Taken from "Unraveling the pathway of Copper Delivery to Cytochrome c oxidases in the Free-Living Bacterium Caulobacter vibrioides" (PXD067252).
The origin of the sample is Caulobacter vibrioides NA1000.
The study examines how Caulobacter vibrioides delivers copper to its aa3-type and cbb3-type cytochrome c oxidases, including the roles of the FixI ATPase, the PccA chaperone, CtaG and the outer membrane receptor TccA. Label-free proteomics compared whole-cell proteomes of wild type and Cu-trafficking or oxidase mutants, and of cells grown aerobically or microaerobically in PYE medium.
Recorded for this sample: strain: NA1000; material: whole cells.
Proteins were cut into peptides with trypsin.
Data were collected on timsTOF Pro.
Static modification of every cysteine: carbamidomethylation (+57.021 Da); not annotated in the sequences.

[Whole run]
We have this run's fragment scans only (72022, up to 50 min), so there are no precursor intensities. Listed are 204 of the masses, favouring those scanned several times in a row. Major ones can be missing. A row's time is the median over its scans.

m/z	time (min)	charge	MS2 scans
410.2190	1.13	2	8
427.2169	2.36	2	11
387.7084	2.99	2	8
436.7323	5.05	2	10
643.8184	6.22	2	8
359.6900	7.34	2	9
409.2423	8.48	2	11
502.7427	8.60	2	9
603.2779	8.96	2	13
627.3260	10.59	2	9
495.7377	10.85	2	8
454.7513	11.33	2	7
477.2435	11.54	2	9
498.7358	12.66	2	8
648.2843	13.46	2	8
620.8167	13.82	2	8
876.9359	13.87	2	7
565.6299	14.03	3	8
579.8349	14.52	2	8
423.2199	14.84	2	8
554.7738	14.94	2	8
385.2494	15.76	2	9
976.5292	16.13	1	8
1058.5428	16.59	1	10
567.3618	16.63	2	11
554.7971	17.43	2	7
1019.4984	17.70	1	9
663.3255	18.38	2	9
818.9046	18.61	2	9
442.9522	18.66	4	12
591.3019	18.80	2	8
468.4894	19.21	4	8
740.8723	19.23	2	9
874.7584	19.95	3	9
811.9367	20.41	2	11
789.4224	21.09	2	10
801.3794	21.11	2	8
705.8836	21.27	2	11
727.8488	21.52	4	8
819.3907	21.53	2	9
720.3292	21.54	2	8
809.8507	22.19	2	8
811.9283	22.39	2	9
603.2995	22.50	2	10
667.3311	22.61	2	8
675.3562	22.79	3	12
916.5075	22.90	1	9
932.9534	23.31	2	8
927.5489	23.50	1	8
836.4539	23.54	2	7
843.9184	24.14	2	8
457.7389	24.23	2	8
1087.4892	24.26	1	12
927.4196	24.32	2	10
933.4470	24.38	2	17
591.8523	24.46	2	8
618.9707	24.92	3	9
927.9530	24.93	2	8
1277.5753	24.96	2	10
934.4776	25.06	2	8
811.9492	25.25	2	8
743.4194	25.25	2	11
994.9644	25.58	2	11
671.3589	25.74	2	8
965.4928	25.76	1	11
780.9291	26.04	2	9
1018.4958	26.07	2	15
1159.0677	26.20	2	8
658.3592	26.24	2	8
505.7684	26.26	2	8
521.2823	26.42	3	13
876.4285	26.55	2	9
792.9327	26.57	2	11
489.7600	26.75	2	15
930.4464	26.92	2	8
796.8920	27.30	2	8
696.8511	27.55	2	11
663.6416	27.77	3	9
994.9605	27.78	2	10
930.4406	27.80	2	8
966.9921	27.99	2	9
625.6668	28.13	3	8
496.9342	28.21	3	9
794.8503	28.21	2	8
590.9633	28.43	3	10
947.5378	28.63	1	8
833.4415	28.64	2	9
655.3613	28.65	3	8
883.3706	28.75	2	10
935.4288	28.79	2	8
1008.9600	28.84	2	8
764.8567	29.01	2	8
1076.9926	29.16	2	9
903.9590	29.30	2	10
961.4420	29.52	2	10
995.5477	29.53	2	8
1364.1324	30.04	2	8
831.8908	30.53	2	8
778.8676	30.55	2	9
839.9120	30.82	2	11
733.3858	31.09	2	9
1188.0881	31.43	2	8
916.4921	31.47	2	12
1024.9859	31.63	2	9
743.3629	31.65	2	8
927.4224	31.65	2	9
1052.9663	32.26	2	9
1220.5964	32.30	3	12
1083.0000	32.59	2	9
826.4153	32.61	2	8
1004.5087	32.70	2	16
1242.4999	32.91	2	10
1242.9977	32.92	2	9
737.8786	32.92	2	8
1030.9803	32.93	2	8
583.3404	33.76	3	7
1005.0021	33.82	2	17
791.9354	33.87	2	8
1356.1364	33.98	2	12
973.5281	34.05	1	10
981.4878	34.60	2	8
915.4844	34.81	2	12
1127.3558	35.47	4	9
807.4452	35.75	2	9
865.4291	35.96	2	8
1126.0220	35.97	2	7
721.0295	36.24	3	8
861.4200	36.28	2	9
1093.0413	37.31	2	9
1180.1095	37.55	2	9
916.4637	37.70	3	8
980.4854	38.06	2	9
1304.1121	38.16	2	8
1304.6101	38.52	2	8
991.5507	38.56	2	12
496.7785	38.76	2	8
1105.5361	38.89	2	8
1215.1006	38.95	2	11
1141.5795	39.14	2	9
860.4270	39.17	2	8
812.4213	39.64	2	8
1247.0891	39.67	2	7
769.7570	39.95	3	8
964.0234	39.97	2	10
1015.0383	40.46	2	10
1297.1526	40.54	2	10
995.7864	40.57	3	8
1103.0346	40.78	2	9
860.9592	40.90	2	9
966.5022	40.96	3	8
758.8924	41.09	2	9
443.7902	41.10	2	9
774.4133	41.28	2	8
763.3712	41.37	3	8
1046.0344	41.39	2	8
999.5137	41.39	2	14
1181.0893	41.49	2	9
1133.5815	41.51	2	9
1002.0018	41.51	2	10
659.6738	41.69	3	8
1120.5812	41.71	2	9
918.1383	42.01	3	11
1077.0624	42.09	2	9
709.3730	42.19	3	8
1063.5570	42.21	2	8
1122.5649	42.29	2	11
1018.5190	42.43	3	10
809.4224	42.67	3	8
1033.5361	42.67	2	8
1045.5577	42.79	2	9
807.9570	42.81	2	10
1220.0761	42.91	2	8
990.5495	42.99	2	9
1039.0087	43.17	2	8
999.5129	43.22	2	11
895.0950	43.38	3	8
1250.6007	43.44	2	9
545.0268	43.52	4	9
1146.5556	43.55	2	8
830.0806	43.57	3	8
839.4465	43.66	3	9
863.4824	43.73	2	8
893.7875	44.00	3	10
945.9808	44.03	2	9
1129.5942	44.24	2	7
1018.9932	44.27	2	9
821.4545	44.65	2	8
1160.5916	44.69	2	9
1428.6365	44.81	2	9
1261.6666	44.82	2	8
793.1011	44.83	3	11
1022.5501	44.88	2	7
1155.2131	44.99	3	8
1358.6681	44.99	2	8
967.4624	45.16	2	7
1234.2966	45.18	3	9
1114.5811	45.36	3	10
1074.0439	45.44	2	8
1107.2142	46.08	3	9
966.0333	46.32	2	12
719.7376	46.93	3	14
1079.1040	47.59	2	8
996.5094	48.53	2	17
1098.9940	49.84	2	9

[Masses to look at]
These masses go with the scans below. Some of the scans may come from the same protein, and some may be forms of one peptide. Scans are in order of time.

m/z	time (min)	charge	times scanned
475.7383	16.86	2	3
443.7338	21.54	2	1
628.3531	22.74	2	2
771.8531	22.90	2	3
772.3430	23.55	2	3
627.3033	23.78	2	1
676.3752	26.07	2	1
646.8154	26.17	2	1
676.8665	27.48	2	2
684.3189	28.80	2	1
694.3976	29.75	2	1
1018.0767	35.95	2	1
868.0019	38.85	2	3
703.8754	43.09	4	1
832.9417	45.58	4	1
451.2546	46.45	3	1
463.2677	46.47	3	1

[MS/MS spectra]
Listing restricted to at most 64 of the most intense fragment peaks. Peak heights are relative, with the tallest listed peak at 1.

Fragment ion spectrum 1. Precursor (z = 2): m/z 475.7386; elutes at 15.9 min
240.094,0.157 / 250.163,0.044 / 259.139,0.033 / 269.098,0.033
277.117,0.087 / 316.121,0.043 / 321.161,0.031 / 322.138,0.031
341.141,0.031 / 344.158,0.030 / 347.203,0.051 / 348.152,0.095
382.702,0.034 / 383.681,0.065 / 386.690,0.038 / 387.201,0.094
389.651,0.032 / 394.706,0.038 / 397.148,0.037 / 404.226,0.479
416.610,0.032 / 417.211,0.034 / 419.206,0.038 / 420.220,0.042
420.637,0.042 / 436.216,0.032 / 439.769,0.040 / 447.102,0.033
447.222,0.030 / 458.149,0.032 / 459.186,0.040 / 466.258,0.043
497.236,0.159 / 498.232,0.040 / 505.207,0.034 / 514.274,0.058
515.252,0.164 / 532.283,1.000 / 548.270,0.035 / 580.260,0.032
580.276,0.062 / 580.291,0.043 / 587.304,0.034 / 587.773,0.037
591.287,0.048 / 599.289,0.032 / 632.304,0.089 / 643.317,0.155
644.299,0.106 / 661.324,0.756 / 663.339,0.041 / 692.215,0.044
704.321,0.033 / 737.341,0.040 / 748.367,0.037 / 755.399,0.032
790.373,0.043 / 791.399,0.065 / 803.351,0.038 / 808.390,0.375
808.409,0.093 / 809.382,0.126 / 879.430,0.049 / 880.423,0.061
Ion assignments:
347.203	y3
404.226	y4
532.283	y5
661.324	y6
808.390	y7
879.430	y8
259.139	y2-NH3
387.201	y4-NH3
514.274	y5-H2O
515.252	y5-NH3
643.317	y6-H2O
644.299	y6-NH3
277.117	int. FE
348.152	int. AFE
ID: AAFEQGATR
Reliability: 99%
From: Imidazolonepropionase related amidohydrolase (CCNA_02051, A0A0H3C8U8)

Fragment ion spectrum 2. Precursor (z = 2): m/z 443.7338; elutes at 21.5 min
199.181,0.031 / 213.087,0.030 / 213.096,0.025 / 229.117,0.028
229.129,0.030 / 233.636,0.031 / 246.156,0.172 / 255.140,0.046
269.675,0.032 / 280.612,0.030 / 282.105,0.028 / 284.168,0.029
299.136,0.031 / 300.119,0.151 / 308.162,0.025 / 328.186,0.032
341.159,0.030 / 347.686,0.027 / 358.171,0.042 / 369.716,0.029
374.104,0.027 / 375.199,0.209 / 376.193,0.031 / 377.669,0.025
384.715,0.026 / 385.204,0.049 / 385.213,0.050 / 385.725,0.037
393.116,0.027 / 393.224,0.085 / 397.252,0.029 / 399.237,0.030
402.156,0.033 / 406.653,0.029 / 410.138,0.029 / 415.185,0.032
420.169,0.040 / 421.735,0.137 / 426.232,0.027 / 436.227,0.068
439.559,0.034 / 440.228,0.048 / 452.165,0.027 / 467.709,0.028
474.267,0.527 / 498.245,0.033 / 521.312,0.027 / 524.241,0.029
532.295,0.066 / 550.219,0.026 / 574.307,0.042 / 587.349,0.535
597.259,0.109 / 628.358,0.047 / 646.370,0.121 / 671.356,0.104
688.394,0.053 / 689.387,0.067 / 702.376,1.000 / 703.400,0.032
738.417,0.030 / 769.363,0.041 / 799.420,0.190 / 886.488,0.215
Ion assignments:
246.156	y2
375.199	y3
474.267	y4
587.349	y5
702.376	y6
799.420	y7
300.119	b3
229.129	y2-NH3
358.171	y3-NH3
282.105	b3-H2O
213.087	int. PD
229.117	int. DI
328.186	int. DIV
ID: SPDIVEAR
Reliability: 99%
From: Imidazolonepropionase related amidohydrolase (CCNA_02051, A0A0H3C8U8)

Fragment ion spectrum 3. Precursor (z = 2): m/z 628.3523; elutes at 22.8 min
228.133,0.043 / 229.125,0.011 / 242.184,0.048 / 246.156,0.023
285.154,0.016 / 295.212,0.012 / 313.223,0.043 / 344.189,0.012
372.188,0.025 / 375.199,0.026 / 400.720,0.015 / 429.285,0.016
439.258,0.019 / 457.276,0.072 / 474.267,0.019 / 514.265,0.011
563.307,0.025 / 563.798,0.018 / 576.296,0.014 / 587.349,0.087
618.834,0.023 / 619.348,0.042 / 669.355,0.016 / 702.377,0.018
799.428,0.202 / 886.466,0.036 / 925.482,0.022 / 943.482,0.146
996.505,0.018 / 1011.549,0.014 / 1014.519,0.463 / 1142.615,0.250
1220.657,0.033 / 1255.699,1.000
Compared with scan 2, the neutral mass is about 369.24 Da heavier. Recurring here: scan 2's y2, y3, y4, y5, y6 and y7. Moved by the same mass: that scan's b3 to 669.355 (b7 here).
Ion assignments:
246.156	y2
375.199	y3
474.267	y4
587.349	y5
702.377	y6
799.428	y7
886.466	y8
943.482	y9
1014.519	y10
1142.615	y11
242.184	b2
313.223	b3
457.276	b5
669.355	b7
996.505	y10-H2O
295.212	b3-H2O
619.348	precursor-H2O^2+
1255.699	precursor
ID: LKAGSPDIVEAR
Reliability: 99%
From: Imidazolonepropionase related amidohydrolase (CCNA_02051, A0A0H3C8U8)

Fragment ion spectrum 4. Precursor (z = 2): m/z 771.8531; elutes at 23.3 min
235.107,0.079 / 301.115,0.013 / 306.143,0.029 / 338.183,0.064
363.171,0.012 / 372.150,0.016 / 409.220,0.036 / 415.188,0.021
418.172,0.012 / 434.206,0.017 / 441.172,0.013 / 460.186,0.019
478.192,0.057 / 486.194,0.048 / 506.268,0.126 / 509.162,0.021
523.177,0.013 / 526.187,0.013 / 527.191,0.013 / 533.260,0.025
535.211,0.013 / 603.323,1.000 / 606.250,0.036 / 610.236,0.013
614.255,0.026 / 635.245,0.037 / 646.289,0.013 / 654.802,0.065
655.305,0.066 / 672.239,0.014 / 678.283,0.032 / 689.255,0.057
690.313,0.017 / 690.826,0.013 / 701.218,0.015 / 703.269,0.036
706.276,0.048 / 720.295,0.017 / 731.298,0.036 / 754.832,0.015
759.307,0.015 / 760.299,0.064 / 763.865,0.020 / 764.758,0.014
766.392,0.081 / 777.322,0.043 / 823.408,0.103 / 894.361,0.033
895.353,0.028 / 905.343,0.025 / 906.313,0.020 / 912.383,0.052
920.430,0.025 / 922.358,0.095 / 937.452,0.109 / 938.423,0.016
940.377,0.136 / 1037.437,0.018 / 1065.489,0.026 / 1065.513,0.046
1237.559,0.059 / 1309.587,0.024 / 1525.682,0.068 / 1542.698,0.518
Ion assignments:
338.183	y2
409.220	y3
506.268	y4
603.323	y5
766.392	y6
823.408	y7
937.452	y8
1065.513	y9
533.260	y9^2+
1237.559	y11
654.802	y12^2+
690.313	y13^2+
235.107	b2
306.143	b3
363.171	b4
478.192	b5
606.250	b6
720.295	b7
777.322	b8
940.377	b9
1037.437	b10
920.430	y8-NH3
646.289	y12-NH3^2+
460.186	b5-H2O
703.269	b7-NH3
759.307	b8-H2O
760.299	b8-NH3
922.358	b9-H2O
912.383	a9
1542.698	precursor
301.115	int. GDQ
372.150	int. AGDQ
655.305	y12^2+ isotope
ID: YAAGDQNGYPPAYR
Reliability: 99%
From: Imidazolonepropionase related amidohydrolase (CCNA_02051, A0A0H3C8U8)

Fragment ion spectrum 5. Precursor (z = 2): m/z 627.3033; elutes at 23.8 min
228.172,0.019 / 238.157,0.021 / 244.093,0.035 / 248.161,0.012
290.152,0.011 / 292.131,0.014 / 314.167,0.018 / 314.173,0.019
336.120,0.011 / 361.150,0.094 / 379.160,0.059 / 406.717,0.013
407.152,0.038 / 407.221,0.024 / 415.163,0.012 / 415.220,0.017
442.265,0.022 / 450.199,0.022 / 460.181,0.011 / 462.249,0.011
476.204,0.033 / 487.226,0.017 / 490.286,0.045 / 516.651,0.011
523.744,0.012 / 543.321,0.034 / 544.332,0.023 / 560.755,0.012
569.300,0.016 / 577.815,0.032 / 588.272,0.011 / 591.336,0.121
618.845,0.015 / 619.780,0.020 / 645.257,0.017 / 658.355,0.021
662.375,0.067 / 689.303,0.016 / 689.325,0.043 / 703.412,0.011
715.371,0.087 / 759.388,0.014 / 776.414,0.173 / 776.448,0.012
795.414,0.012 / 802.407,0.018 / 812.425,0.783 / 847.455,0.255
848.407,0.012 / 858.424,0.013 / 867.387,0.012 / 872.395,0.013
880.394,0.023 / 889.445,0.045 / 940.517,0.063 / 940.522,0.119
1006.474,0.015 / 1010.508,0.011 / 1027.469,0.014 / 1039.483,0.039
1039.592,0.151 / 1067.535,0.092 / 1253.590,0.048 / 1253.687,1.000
Ion assignments:
248.161	y2
490.286	y4
591.336	y5
662.375	y6
776.414	y7
847.455	y8
1010.508	y9
1067.535	y10
244.093	b3
407.152	b4
759.388	y7-NH3
415.220	y8-H2O^2+
460.181	b5-H2O
645.257	b7-H2O
379.160	a4
292.131	int. GYA
336.120	int. DGY
ID: ADGYANATELTK
Reliability: 99%
From: Methylenetetrahydrofolate reductase (CCNA_02224, A0A0H3C9A8)

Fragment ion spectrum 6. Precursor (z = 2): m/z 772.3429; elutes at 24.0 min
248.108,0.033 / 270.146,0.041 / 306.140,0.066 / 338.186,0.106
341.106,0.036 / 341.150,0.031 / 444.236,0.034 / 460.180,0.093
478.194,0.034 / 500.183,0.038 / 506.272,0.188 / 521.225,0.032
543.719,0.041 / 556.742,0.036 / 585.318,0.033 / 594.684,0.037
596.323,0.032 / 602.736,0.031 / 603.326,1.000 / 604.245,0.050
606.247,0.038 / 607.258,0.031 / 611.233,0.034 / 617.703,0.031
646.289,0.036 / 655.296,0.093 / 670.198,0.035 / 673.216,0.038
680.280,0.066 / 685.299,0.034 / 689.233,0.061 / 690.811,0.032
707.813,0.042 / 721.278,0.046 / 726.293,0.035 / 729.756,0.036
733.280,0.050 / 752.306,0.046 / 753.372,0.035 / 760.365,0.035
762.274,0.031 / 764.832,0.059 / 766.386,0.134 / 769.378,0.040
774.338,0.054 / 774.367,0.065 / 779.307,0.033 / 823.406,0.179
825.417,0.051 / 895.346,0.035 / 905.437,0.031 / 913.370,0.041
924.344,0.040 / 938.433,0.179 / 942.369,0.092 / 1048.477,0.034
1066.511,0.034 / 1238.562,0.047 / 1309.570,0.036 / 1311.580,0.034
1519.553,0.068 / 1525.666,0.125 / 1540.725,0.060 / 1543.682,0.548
Relative to scan 4, the neutral mass is about 0.98 Da heavier. The peaks in common include scan 4's b3, b5, b6, y2, y4, y5, y6 and y7. Moved by the same mass, divided by the ion's charge: that scan's b7 to 721.278, y8 to 938.433, y9 to 1066.511, y11 to 1238.562, y12^2+ to 655.296.
Ion assignments:
338.186	y2
506.272	y4
603.326	y5
766.386	y6
823.406	y7
938.433	y8
1066.511	y9
1238.562	y11
1309.570	y12
655.296	y12^2+
690.811	y13^2+
306.140	b3
478.194	b5
606.247	b6
721.278	b7
646.289	y12-H2O^2+
460.180	b5-H2O
924.344	b9-NH3
1543.682	precursor
ID: YAAGDQN(+0.98)GYPPAYR
Reliability: 99%
From: Imidazolonepropionase related amidohydrolase (CCNA_02051, A0A0H3C8U8)

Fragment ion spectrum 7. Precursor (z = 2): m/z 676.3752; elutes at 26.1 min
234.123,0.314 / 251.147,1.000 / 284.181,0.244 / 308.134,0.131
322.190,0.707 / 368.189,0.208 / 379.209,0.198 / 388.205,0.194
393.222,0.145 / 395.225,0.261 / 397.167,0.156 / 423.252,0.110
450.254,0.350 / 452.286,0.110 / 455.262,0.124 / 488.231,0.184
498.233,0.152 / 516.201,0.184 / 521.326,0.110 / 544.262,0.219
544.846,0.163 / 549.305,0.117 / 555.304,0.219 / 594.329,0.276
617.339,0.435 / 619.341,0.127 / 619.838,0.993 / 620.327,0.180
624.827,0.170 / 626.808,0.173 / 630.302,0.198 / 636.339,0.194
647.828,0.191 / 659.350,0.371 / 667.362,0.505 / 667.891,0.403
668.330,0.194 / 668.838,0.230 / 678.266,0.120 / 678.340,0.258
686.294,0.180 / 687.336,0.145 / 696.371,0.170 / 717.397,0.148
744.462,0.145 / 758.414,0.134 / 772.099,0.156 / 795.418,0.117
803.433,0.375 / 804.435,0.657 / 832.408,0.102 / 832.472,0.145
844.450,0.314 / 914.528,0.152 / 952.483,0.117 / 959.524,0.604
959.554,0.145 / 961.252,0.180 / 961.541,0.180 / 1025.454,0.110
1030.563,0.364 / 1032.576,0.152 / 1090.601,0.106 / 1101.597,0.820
Ion assignments:
617.339	y6
803.433	y8
959.524	y10
1030.563	y11
1101.597	y12
619.838	y13^2+
251.147	b2
322.190	b3
393.222	b4
450.254	b5
549.305	b6
636.339	b7
1090.601	b12
717.397	b8-H2O
667.362	precursor-H2O^2+
ID: LHAAGVSVAINGSR
Reliability: 99%
From: Imidazolonepropionase related amidohydrolase (CCNA_02051, A0A0H3C8U8)

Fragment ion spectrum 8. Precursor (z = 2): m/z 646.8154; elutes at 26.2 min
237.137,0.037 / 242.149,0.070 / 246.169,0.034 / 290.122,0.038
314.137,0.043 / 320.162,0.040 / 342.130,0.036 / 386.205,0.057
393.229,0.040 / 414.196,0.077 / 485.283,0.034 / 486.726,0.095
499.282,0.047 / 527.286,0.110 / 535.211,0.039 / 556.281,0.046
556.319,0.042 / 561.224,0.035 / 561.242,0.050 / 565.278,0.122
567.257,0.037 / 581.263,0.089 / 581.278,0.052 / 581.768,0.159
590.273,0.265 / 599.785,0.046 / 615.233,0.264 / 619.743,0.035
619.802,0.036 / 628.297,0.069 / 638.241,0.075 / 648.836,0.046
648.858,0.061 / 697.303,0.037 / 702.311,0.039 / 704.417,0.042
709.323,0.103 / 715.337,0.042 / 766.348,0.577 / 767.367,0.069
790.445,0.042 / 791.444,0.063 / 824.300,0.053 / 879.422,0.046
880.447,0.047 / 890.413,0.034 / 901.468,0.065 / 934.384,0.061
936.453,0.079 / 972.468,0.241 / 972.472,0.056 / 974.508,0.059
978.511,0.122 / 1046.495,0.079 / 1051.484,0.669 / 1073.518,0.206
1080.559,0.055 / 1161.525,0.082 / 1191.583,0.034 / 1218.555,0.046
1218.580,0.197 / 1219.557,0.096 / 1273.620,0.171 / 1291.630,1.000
Ion assignments:
393.229	y3
565.278	y5
709.323	y7
766.348	y8
879.422	y9
936.453	y10
1051.484	y11
590.273	y12^2+
242.149	b2
414.196	b4
527.286	b5
1161.525	y12-H2O
581.263	y12-H2O^2+
581.768	y12-NH3^2+
767.367	b9-H2O
386.205	a4
ID: IQN(+0.98)GIGGSGDFAR
Reliability: 99%
From: Succinyl-CoA:coenzyme A transferase (CCNA_03840, A0A0H3CG62)

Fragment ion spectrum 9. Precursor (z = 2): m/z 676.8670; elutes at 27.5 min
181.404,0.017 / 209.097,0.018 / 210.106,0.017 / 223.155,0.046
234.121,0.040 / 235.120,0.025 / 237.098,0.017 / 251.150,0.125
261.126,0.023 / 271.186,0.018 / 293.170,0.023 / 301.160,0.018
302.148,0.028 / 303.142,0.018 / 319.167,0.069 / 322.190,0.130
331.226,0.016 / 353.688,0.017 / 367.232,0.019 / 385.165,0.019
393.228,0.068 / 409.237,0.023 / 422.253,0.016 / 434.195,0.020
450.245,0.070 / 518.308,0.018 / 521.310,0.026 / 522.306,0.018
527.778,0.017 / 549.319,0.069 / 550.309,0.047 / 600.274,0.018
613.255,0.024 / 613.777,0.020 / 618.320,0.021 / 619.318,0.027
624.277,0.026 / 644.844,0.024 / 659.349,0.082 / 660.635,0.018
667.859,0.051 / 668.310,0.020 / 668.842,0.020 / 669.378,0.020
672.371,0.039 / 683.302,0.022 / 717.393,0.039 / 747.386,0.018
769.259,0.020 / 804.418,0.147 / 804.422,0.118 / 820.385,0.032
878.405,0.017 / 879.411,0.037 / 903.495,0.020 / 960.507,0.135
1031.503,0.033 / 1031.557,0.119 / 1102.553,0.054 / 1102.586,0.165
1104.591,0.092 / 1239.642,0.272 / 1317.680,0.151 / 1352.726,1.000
Against scan 7, the neutral mass is about 0.98 Da heavier. Shared peaks include that scan's b2, b3, b4, b5 and b6. Shifted by that mass: scan 7's y6 to 618.320, y8 to 804.422, y10 to 960.507, y11 to 1031.557, y12 to 1102.586.
Ion assignments:
319.167	y3
434.195	y4
618.320	y6
717.393	y7
804.422	y8
903.495	y9
960.507	y10
1031.557	y11
1102.586	y12
1239.642	y13
251.150	b2
322.190	b3
393.228	b4
450.245	b5
549.319	b6
301.160	y3-H2O
302.148	y3-NH3
223.155	a2
422.253	a5
667.859	precursor-H2O^2+
1352.726	precursor
ID: LHAAGVSVAIN(+0.98)GSR
Reliability: 99%
From: Imidazolonepropionase related amidohydrolase (CCNA_02051, A0A0H3C8U8)

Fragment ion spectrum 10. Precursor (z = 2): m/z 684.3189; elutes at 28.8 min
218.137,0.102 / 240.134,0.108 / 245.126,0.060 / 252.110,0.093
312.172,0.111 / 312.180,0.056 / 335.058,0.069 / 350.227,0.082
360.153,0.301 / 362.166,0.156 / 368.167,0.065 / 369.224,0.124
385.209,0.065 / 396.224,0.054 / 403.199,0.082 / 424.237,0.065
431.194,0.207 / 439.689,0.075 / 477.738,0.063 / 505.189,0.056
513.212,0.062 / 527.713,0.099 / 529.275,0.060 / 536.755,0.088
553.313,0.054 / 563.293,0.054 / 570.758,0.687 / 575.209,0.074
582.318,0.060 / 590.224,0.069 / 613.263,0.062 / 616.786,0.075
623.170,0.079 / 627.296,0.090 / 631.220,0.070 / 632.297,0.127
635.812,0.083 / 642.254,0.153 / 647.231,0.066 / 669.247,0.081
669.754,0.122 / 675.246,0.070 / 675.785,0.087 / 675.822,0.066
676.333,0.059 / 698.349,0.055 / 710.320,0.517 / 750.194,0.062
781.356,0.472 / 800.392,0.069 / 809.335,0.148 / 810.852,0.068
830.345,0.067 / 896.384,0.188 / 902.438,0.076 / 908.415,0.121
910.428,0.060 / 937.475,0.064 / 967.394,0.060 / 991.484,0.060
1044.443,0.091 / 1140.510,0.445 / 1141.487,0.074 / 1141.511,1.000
Ion assignments:
312.180	y2
613.263	y5
710.320	y6
781.356	y7
896.384	y8
1140.510	y10
570.758	y10^2+
627.296	y11^2+
439.689	y8-H2O^2+
360.153	int. PFD
431.194	int. PFDA
ID: NLPFDAPGEDHR
Reliability: 99%
From: Succinyl-CoA:coenzyme A transferase (CCNA_03840, A0A0H3CG62)

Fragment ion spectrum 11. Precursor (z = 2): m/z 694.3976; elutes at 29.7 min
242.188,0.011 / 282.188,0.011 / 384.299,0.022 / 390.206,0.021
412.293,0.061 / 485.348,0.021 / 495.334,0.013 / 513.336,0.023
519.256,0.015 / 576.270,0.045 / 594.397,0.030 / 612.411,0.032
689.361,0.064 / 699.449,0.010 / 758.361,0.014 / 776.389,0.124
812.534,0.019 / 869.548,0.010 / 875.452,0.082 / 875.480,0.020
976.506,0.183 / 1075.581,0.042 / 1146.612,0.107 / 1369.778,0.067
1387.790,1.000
Ion assignments:
390.206	y4
519.256	y5
576.270	y6
689.361	y7
776.389	y8
875.452	y9
976.506	y10
1075.581	y11
1146.612	y12
242.188	b2
412.293	b4
513.336	b5
612.411	b6
699.449	b7
812.534	b8
869.548	b9
495.334	b5-H2O
594.397	b6-H2O
384.299	a4
485.348	a5
1387.790	precursor
ID: KLAVTVSLGESGAR
Reliability: 99%
From: Imidazolonepropionase related amidohydrolase (CCNA_02051, A0A0H3C8U8)

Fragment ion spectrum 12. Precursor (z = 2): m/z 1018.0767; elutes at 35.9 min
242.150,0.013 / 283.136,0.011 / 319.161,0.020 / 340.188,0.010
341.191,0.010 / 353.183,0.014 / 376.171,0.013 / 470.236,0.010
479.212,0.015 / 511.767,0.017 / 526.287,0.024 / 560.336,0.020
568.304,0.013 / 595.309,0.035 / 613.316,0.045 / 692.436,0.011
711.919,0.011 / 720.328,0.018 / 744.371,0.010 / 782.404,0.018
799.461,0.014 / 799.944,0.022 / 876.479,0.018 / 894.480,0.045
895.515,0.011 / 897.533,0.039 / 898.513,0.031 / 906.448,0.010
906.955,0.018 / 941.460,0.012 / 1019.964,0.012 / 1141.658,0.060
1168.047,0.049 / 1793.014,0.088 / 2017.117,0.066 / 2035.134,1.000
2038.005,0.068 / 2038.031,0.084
Ion assignments:
319.161	y3
560.336	y5
1141.658	y11
711.919	y14^2+
1793.014	y18
340.188	b3
526.287	b5
613.316	b6
595.309	b6-H2O
876.479	b9-H2O
2035.134	precursor
ID: LEPVSSPAIPNGTLVIKDGK
Reliability: 90%
From: Imidazolonepropionase related amidohydrolase (CCNA_02051, A0A0H3C8U8)

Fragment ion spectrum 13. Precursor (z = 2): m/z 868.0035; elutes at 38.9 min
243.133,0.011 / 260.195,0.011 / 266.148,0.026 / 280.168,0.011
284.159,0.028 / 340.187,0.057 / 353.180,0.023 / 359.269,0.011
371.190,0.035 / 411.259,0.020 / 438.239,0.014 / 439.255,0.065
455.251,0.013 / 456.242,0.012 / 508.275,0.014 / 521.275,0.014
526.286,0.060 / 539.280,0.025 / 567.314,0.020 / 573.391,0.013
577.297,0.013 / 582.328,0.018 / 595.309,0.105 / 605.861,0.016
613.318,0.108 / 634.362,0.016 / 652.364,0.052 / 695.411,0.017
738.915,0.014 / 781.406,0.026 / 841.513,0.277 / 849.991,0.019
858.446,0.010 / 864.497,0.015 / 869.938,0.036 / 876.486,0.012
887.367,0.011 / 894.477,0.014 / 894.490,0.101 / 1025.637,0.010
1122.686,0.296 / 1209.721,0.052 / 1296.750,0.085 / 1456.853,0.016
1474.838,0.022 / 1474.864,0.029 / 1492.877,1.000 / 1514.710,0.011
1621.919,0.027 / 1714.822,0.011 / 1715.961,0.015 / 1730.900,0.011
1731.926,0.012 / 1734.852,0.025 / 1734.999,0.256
Compared with scan 12, this peptide measures about 300.15 Da lighter. Shared peaks include that scan's b3, b5 and b6. Shifted by that mass: that scan's y5 to 260.195 (y2 here), y11 to 841.513 (y8 here), y18 to 1492.877 (y15 here).
Ion assignments:
260.195	y2
359.269	y3
573.391	y5
841.513	y8
1025.637	y10
1122.686	y11
1209.721	y12
1296.750	y13
1492.877	y15
1621.919	y16
243.133	b2
340.187	b3
439.255	b4
526.286	b5
613.318	b6
781.406	b8
894.490	b9
1474.864	y15-H2O
508.275	b5-H2O
595.309	b6-H2O
876.486	b9-H2O
411.259	a4
1734.999	precursor
266.148	int. PVS-H2O
284.159	int. PVS
371.190	int. PVSS
539.280	int. PVSSPA
ID: LEPVSSPAIPNGTLVIK
Reliability: 99%
From: Imidazolonepropionase related amidohydrolase (CCNA_02051, A0A0H3C8U8)

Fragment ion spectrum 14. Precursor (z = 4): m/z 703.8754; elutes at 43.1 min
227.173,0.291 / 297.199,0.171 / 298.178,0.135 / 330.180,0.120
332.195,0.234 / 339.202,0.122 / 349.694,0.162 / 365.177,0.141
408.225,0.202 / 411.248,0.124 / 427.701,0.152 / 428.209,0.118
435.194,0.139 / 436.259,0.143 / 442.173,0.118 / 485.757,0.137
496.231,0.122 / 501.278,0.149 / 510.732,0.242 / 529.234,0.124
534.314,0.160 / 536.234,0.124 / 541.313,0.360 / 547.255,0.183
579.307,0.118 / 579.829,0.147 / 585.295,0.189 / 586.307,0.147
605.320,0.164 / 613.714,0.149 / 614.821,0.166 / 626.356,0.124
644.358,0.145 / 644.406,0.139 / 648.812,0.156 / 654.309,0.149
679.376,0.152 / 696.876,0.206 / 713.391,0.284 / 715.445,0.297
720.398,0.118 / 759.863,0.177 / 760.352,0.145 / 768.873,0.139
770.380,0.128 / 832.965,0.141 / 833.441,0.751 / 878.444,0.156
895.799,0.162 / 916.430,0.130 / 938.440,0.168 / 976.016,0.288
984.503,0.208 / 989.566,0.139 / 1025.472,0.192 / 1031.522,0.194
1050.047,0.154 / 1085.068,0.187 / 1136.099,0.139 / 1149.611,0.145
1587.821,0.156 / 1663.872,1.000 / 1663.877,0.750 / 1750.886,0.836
Ion assignments:
644.406	y5
579.829	y10^2+
1663.877	y15
1750.886	y16
976.016	y18^2+
1085.068	y20^2+
227.173	b2
644.358	b7
1149.611	b12
878.444	b18^2+
626.356	b7-H2O
298.178	int. LSP
ID: LLSASATAFSLSPEAAHTLNADLDKLR
Reliability: 90%
From: Succinyl-CoA:coenzyme A transferase (CCNA_03840, A0A0H3CG62)

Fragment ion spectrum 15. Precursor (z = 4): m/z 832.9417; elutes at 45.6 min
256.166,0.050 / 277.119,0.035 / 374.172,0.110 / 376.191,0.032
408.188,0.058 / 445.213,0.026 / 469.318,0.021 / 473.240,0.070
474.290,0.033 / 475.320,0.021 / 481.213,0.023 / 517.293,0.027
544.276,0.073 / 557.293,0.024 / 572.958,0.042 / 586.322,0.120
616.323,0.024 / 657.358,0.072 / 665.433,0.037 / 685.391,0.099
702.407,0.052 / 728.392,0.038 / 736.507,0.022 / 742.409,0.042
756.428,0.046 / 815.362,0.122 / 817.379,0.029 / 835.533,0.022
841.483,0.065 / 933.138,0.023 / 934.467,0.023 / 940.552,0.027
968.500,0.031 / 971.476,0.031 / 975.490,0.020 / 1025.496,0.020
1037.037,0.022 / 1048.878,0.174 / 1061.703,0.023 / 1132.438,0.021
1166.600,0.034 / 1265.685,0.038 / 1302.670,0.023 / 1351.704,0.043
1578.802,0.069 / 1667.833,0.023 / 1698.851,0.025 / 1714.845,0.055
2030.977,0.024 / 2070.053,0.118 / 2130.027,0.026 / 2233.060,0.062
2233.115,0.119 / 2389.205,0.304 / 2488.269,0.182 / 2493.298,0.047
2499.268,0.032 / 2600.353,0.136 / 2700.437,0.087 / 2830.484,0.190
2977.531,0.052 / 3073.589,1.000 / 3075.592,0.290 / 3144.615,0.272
Ion assignments:
474.290	y4
702.407	y6
968.500	y8
1265.685	y11
1578.802	y14
2070.053	y18
2233.115	y19
1166.600	y20^2+
2389.205	y21
2488.269	y22
2700.437	y24
3073.589	y27
3144.615	y28
1048.878	y28^3+
256.166	b3
728.392	b7
841.483	b8
940.552	b9
1698.851	y15-NH3
277.119	int. FE
374.172	int. PFE
473.240	int. PFEV
586.322	int. PFEVL
685.391	int. PFEVLV
ID: AIAPFEVLVGVYPEKHPESPSLEHDIDVLK
Reliability: 90%
From: Methylenetetrahydrofolate reductase (CCNA_02224, A0A0H3C9A8)

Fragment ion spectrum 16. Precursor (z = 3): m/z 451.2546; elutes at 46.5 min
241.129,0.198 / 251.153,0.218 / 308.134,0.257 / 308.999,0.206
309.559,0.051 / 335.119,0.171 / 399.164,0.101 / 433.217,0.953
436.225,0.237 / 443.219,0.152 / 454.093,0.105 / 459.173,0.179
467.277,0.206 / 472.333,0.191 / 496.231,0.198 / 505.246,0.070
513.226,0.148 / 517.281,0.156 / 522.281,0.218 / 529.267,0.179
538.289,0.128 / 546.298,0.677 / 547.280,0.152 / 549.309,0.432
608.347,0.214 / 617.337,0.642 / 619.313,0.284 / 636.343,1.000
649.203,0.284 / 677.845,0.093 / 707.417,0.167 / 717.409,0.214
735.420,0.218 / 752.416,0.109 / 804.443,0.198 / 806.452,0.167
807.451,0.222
Same neutral mass as scan 7, at another charge, but 20 min later. Shared peaks include that scan's b2, b6, b7 and y6.
Ion assignments:
433.217	y4
546.298	y5
617.337	y6
251.153	b2
549.309	b6
636.343	b7
735.420	b8
806.452	b9
529.267	y5-NH3
717.409	b8-H2O
608.347	a7
707.417	a8
ID: LHAAGVSVAINGSR
Reliability: 90%
From: Imidazolonepropionase related amidohydrolase (CCNA_02051, A0A0H3C8U8)

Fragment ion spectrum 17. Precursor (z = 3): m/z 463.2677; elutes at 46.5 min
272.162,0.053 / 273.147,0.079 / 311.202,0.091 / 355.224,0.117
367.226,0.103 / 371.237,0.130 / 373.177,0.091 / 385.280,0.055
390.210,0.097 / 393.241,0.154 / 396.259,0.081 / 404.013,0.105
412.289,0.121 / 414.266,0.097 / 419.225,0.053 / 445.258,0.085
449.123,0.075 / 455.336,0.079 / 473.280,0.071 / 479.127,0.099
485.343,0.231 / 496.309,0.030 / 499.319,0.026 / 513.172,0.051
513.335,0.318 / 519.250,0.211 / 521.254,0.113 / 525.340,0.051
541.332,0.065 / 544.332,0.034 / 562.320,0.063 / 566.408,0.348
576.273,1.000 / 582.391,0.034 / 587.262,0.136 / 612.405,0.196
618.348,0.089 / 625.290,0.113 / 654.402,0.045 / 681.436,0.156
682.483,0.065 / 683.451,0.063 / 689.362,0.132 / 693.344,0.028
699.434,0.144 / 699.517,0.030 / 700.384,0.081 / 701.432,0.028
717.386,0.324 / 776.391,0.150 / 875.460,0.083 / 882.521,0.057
Same neutral mass as scan 11, at another charge, but 17 min later. Shared peaks include scan 11's b6, b7, y4, y5, y6, y7, y8 and y9.
Ion assignments:
390.210	y4
519.250	y5
576.273	y6
689.362	y7
776.391	y8
875.460	y9
412.289	b4
513.335	b5
612.405	b6
699.434	b7
373.177	y4-NH3
496.309	b5-NH3
681.436	b7-H2O
485.343	a5
272.162	int. AVT
ID: KLAVTVSLGESGAR
Reliability: 99%
From: Imidazolonepropionase related amidohydrolase (CCNA_02051, A0A0H3C8U8)

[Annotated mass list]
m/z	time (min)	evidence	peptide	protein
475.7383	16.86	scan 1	AAFEQGATR	Imidazolonepropionase related amidohydrolase (A0A0H3C8U8)
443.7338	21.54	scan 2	SPDIVEAR	Imidazolonepropionase related amidohydrolase (A0A0H3C8U8)
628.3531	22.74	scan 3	LKAGSPDIVEAR	Imidazolonepropionase related amidohydrolase (A0A0H3C8U8)
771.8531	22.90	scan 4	YAAGDQNGYPPAYR	Imidazolonepropionase related amidohydrolase (A0A0H3C8U8)
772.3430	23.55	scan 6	YAAGDQN(+0.98)GYPPAYR	Imidazolonepropionase related amidohydrolase (A0A0H3C8U8)
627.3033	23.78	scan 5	ADGYANATELTK	Methylenetetrahydrofolate reductase (A0A0H3C9A8)
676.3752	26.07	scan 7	LHAAGVSVAINGSR	Imidazolonepropionase related amidohydrolase (A0A0H3C8U8)
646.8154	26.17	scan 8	IQN(+0.98)GIGGSGDFAR	Succinyl-CoA:coenzyme A transferase (A0A0H3CG62)
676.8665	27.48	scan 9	LHAAGVSVAIN(+0.98)GSR	Imidazolonepropionase related amidohydrolase (A0A0H3C8U8)
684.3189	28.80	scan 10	NLPFDAPGEDHR	Succinyl-CoA:coenzyme A transferase (A0A0H3CG62)
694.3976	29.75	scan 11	KLAVTVSLGESGAR	Imidazolonepropionase related amidohydrolase (A0A0H3C8U8)
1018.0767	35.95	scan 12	LEPVSSPAIPNGTLVIKDGK	Imidazolonepropionase related amidohydrolase (A0A0H3C8U8)
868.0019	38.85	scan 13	LEPVSSPAIPNGTLVIK	Imidazolonepropionase related amidohydrolase (A0A0H3C8U8)
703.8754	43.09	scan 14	LLSASATAFSLSPEAAHTLNADLDKLR	Succinyl-CoA:coenzyme A transferase (A0A0H3CG62)
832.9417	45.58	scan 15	AIAPFEVLVGVYPEKHPESPSLEHDIDVLK	Methylenetetrahydrofolate reductase (A0A0H3C9A8)
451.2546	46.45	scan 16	LHAAGVSVAINGSR	Imidazolonepropionase related amidohydrolase (A0A0H3C8U8)
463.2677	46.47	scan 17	KLAVTVSLGESGAR	Imidazolonepropionase related amidohydrolase (A0A0H3C8U8)

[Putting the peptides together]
- Scans 1, 2, 3, 4, 6, 7, 9, 11, 12, 13, 16 and 17: 8 peptides of Imidazolonepropionase related amidohydrolase (CCNA_02051, A0A0H3C8U8). These scans cover residues 30-49, 179-204, 232-240, 333-346 and 437-450 of its 450 residues.
- Scans 5 and 15: 2 peptides of Methylenetetrahydrofolate reductase (CCNA_02224, A0A0H3C9A8). These scans cover residues 136-147 and 151-180 of its 314 residues.
- Scans 8, 10 and 14: 3 peptides of Succinyl-CoA:coenzyme A transferase (CCNA_03840, A0A0H3CG62). These scans cover residues 239-250, 319-345 and 392-404 of its 514 residues.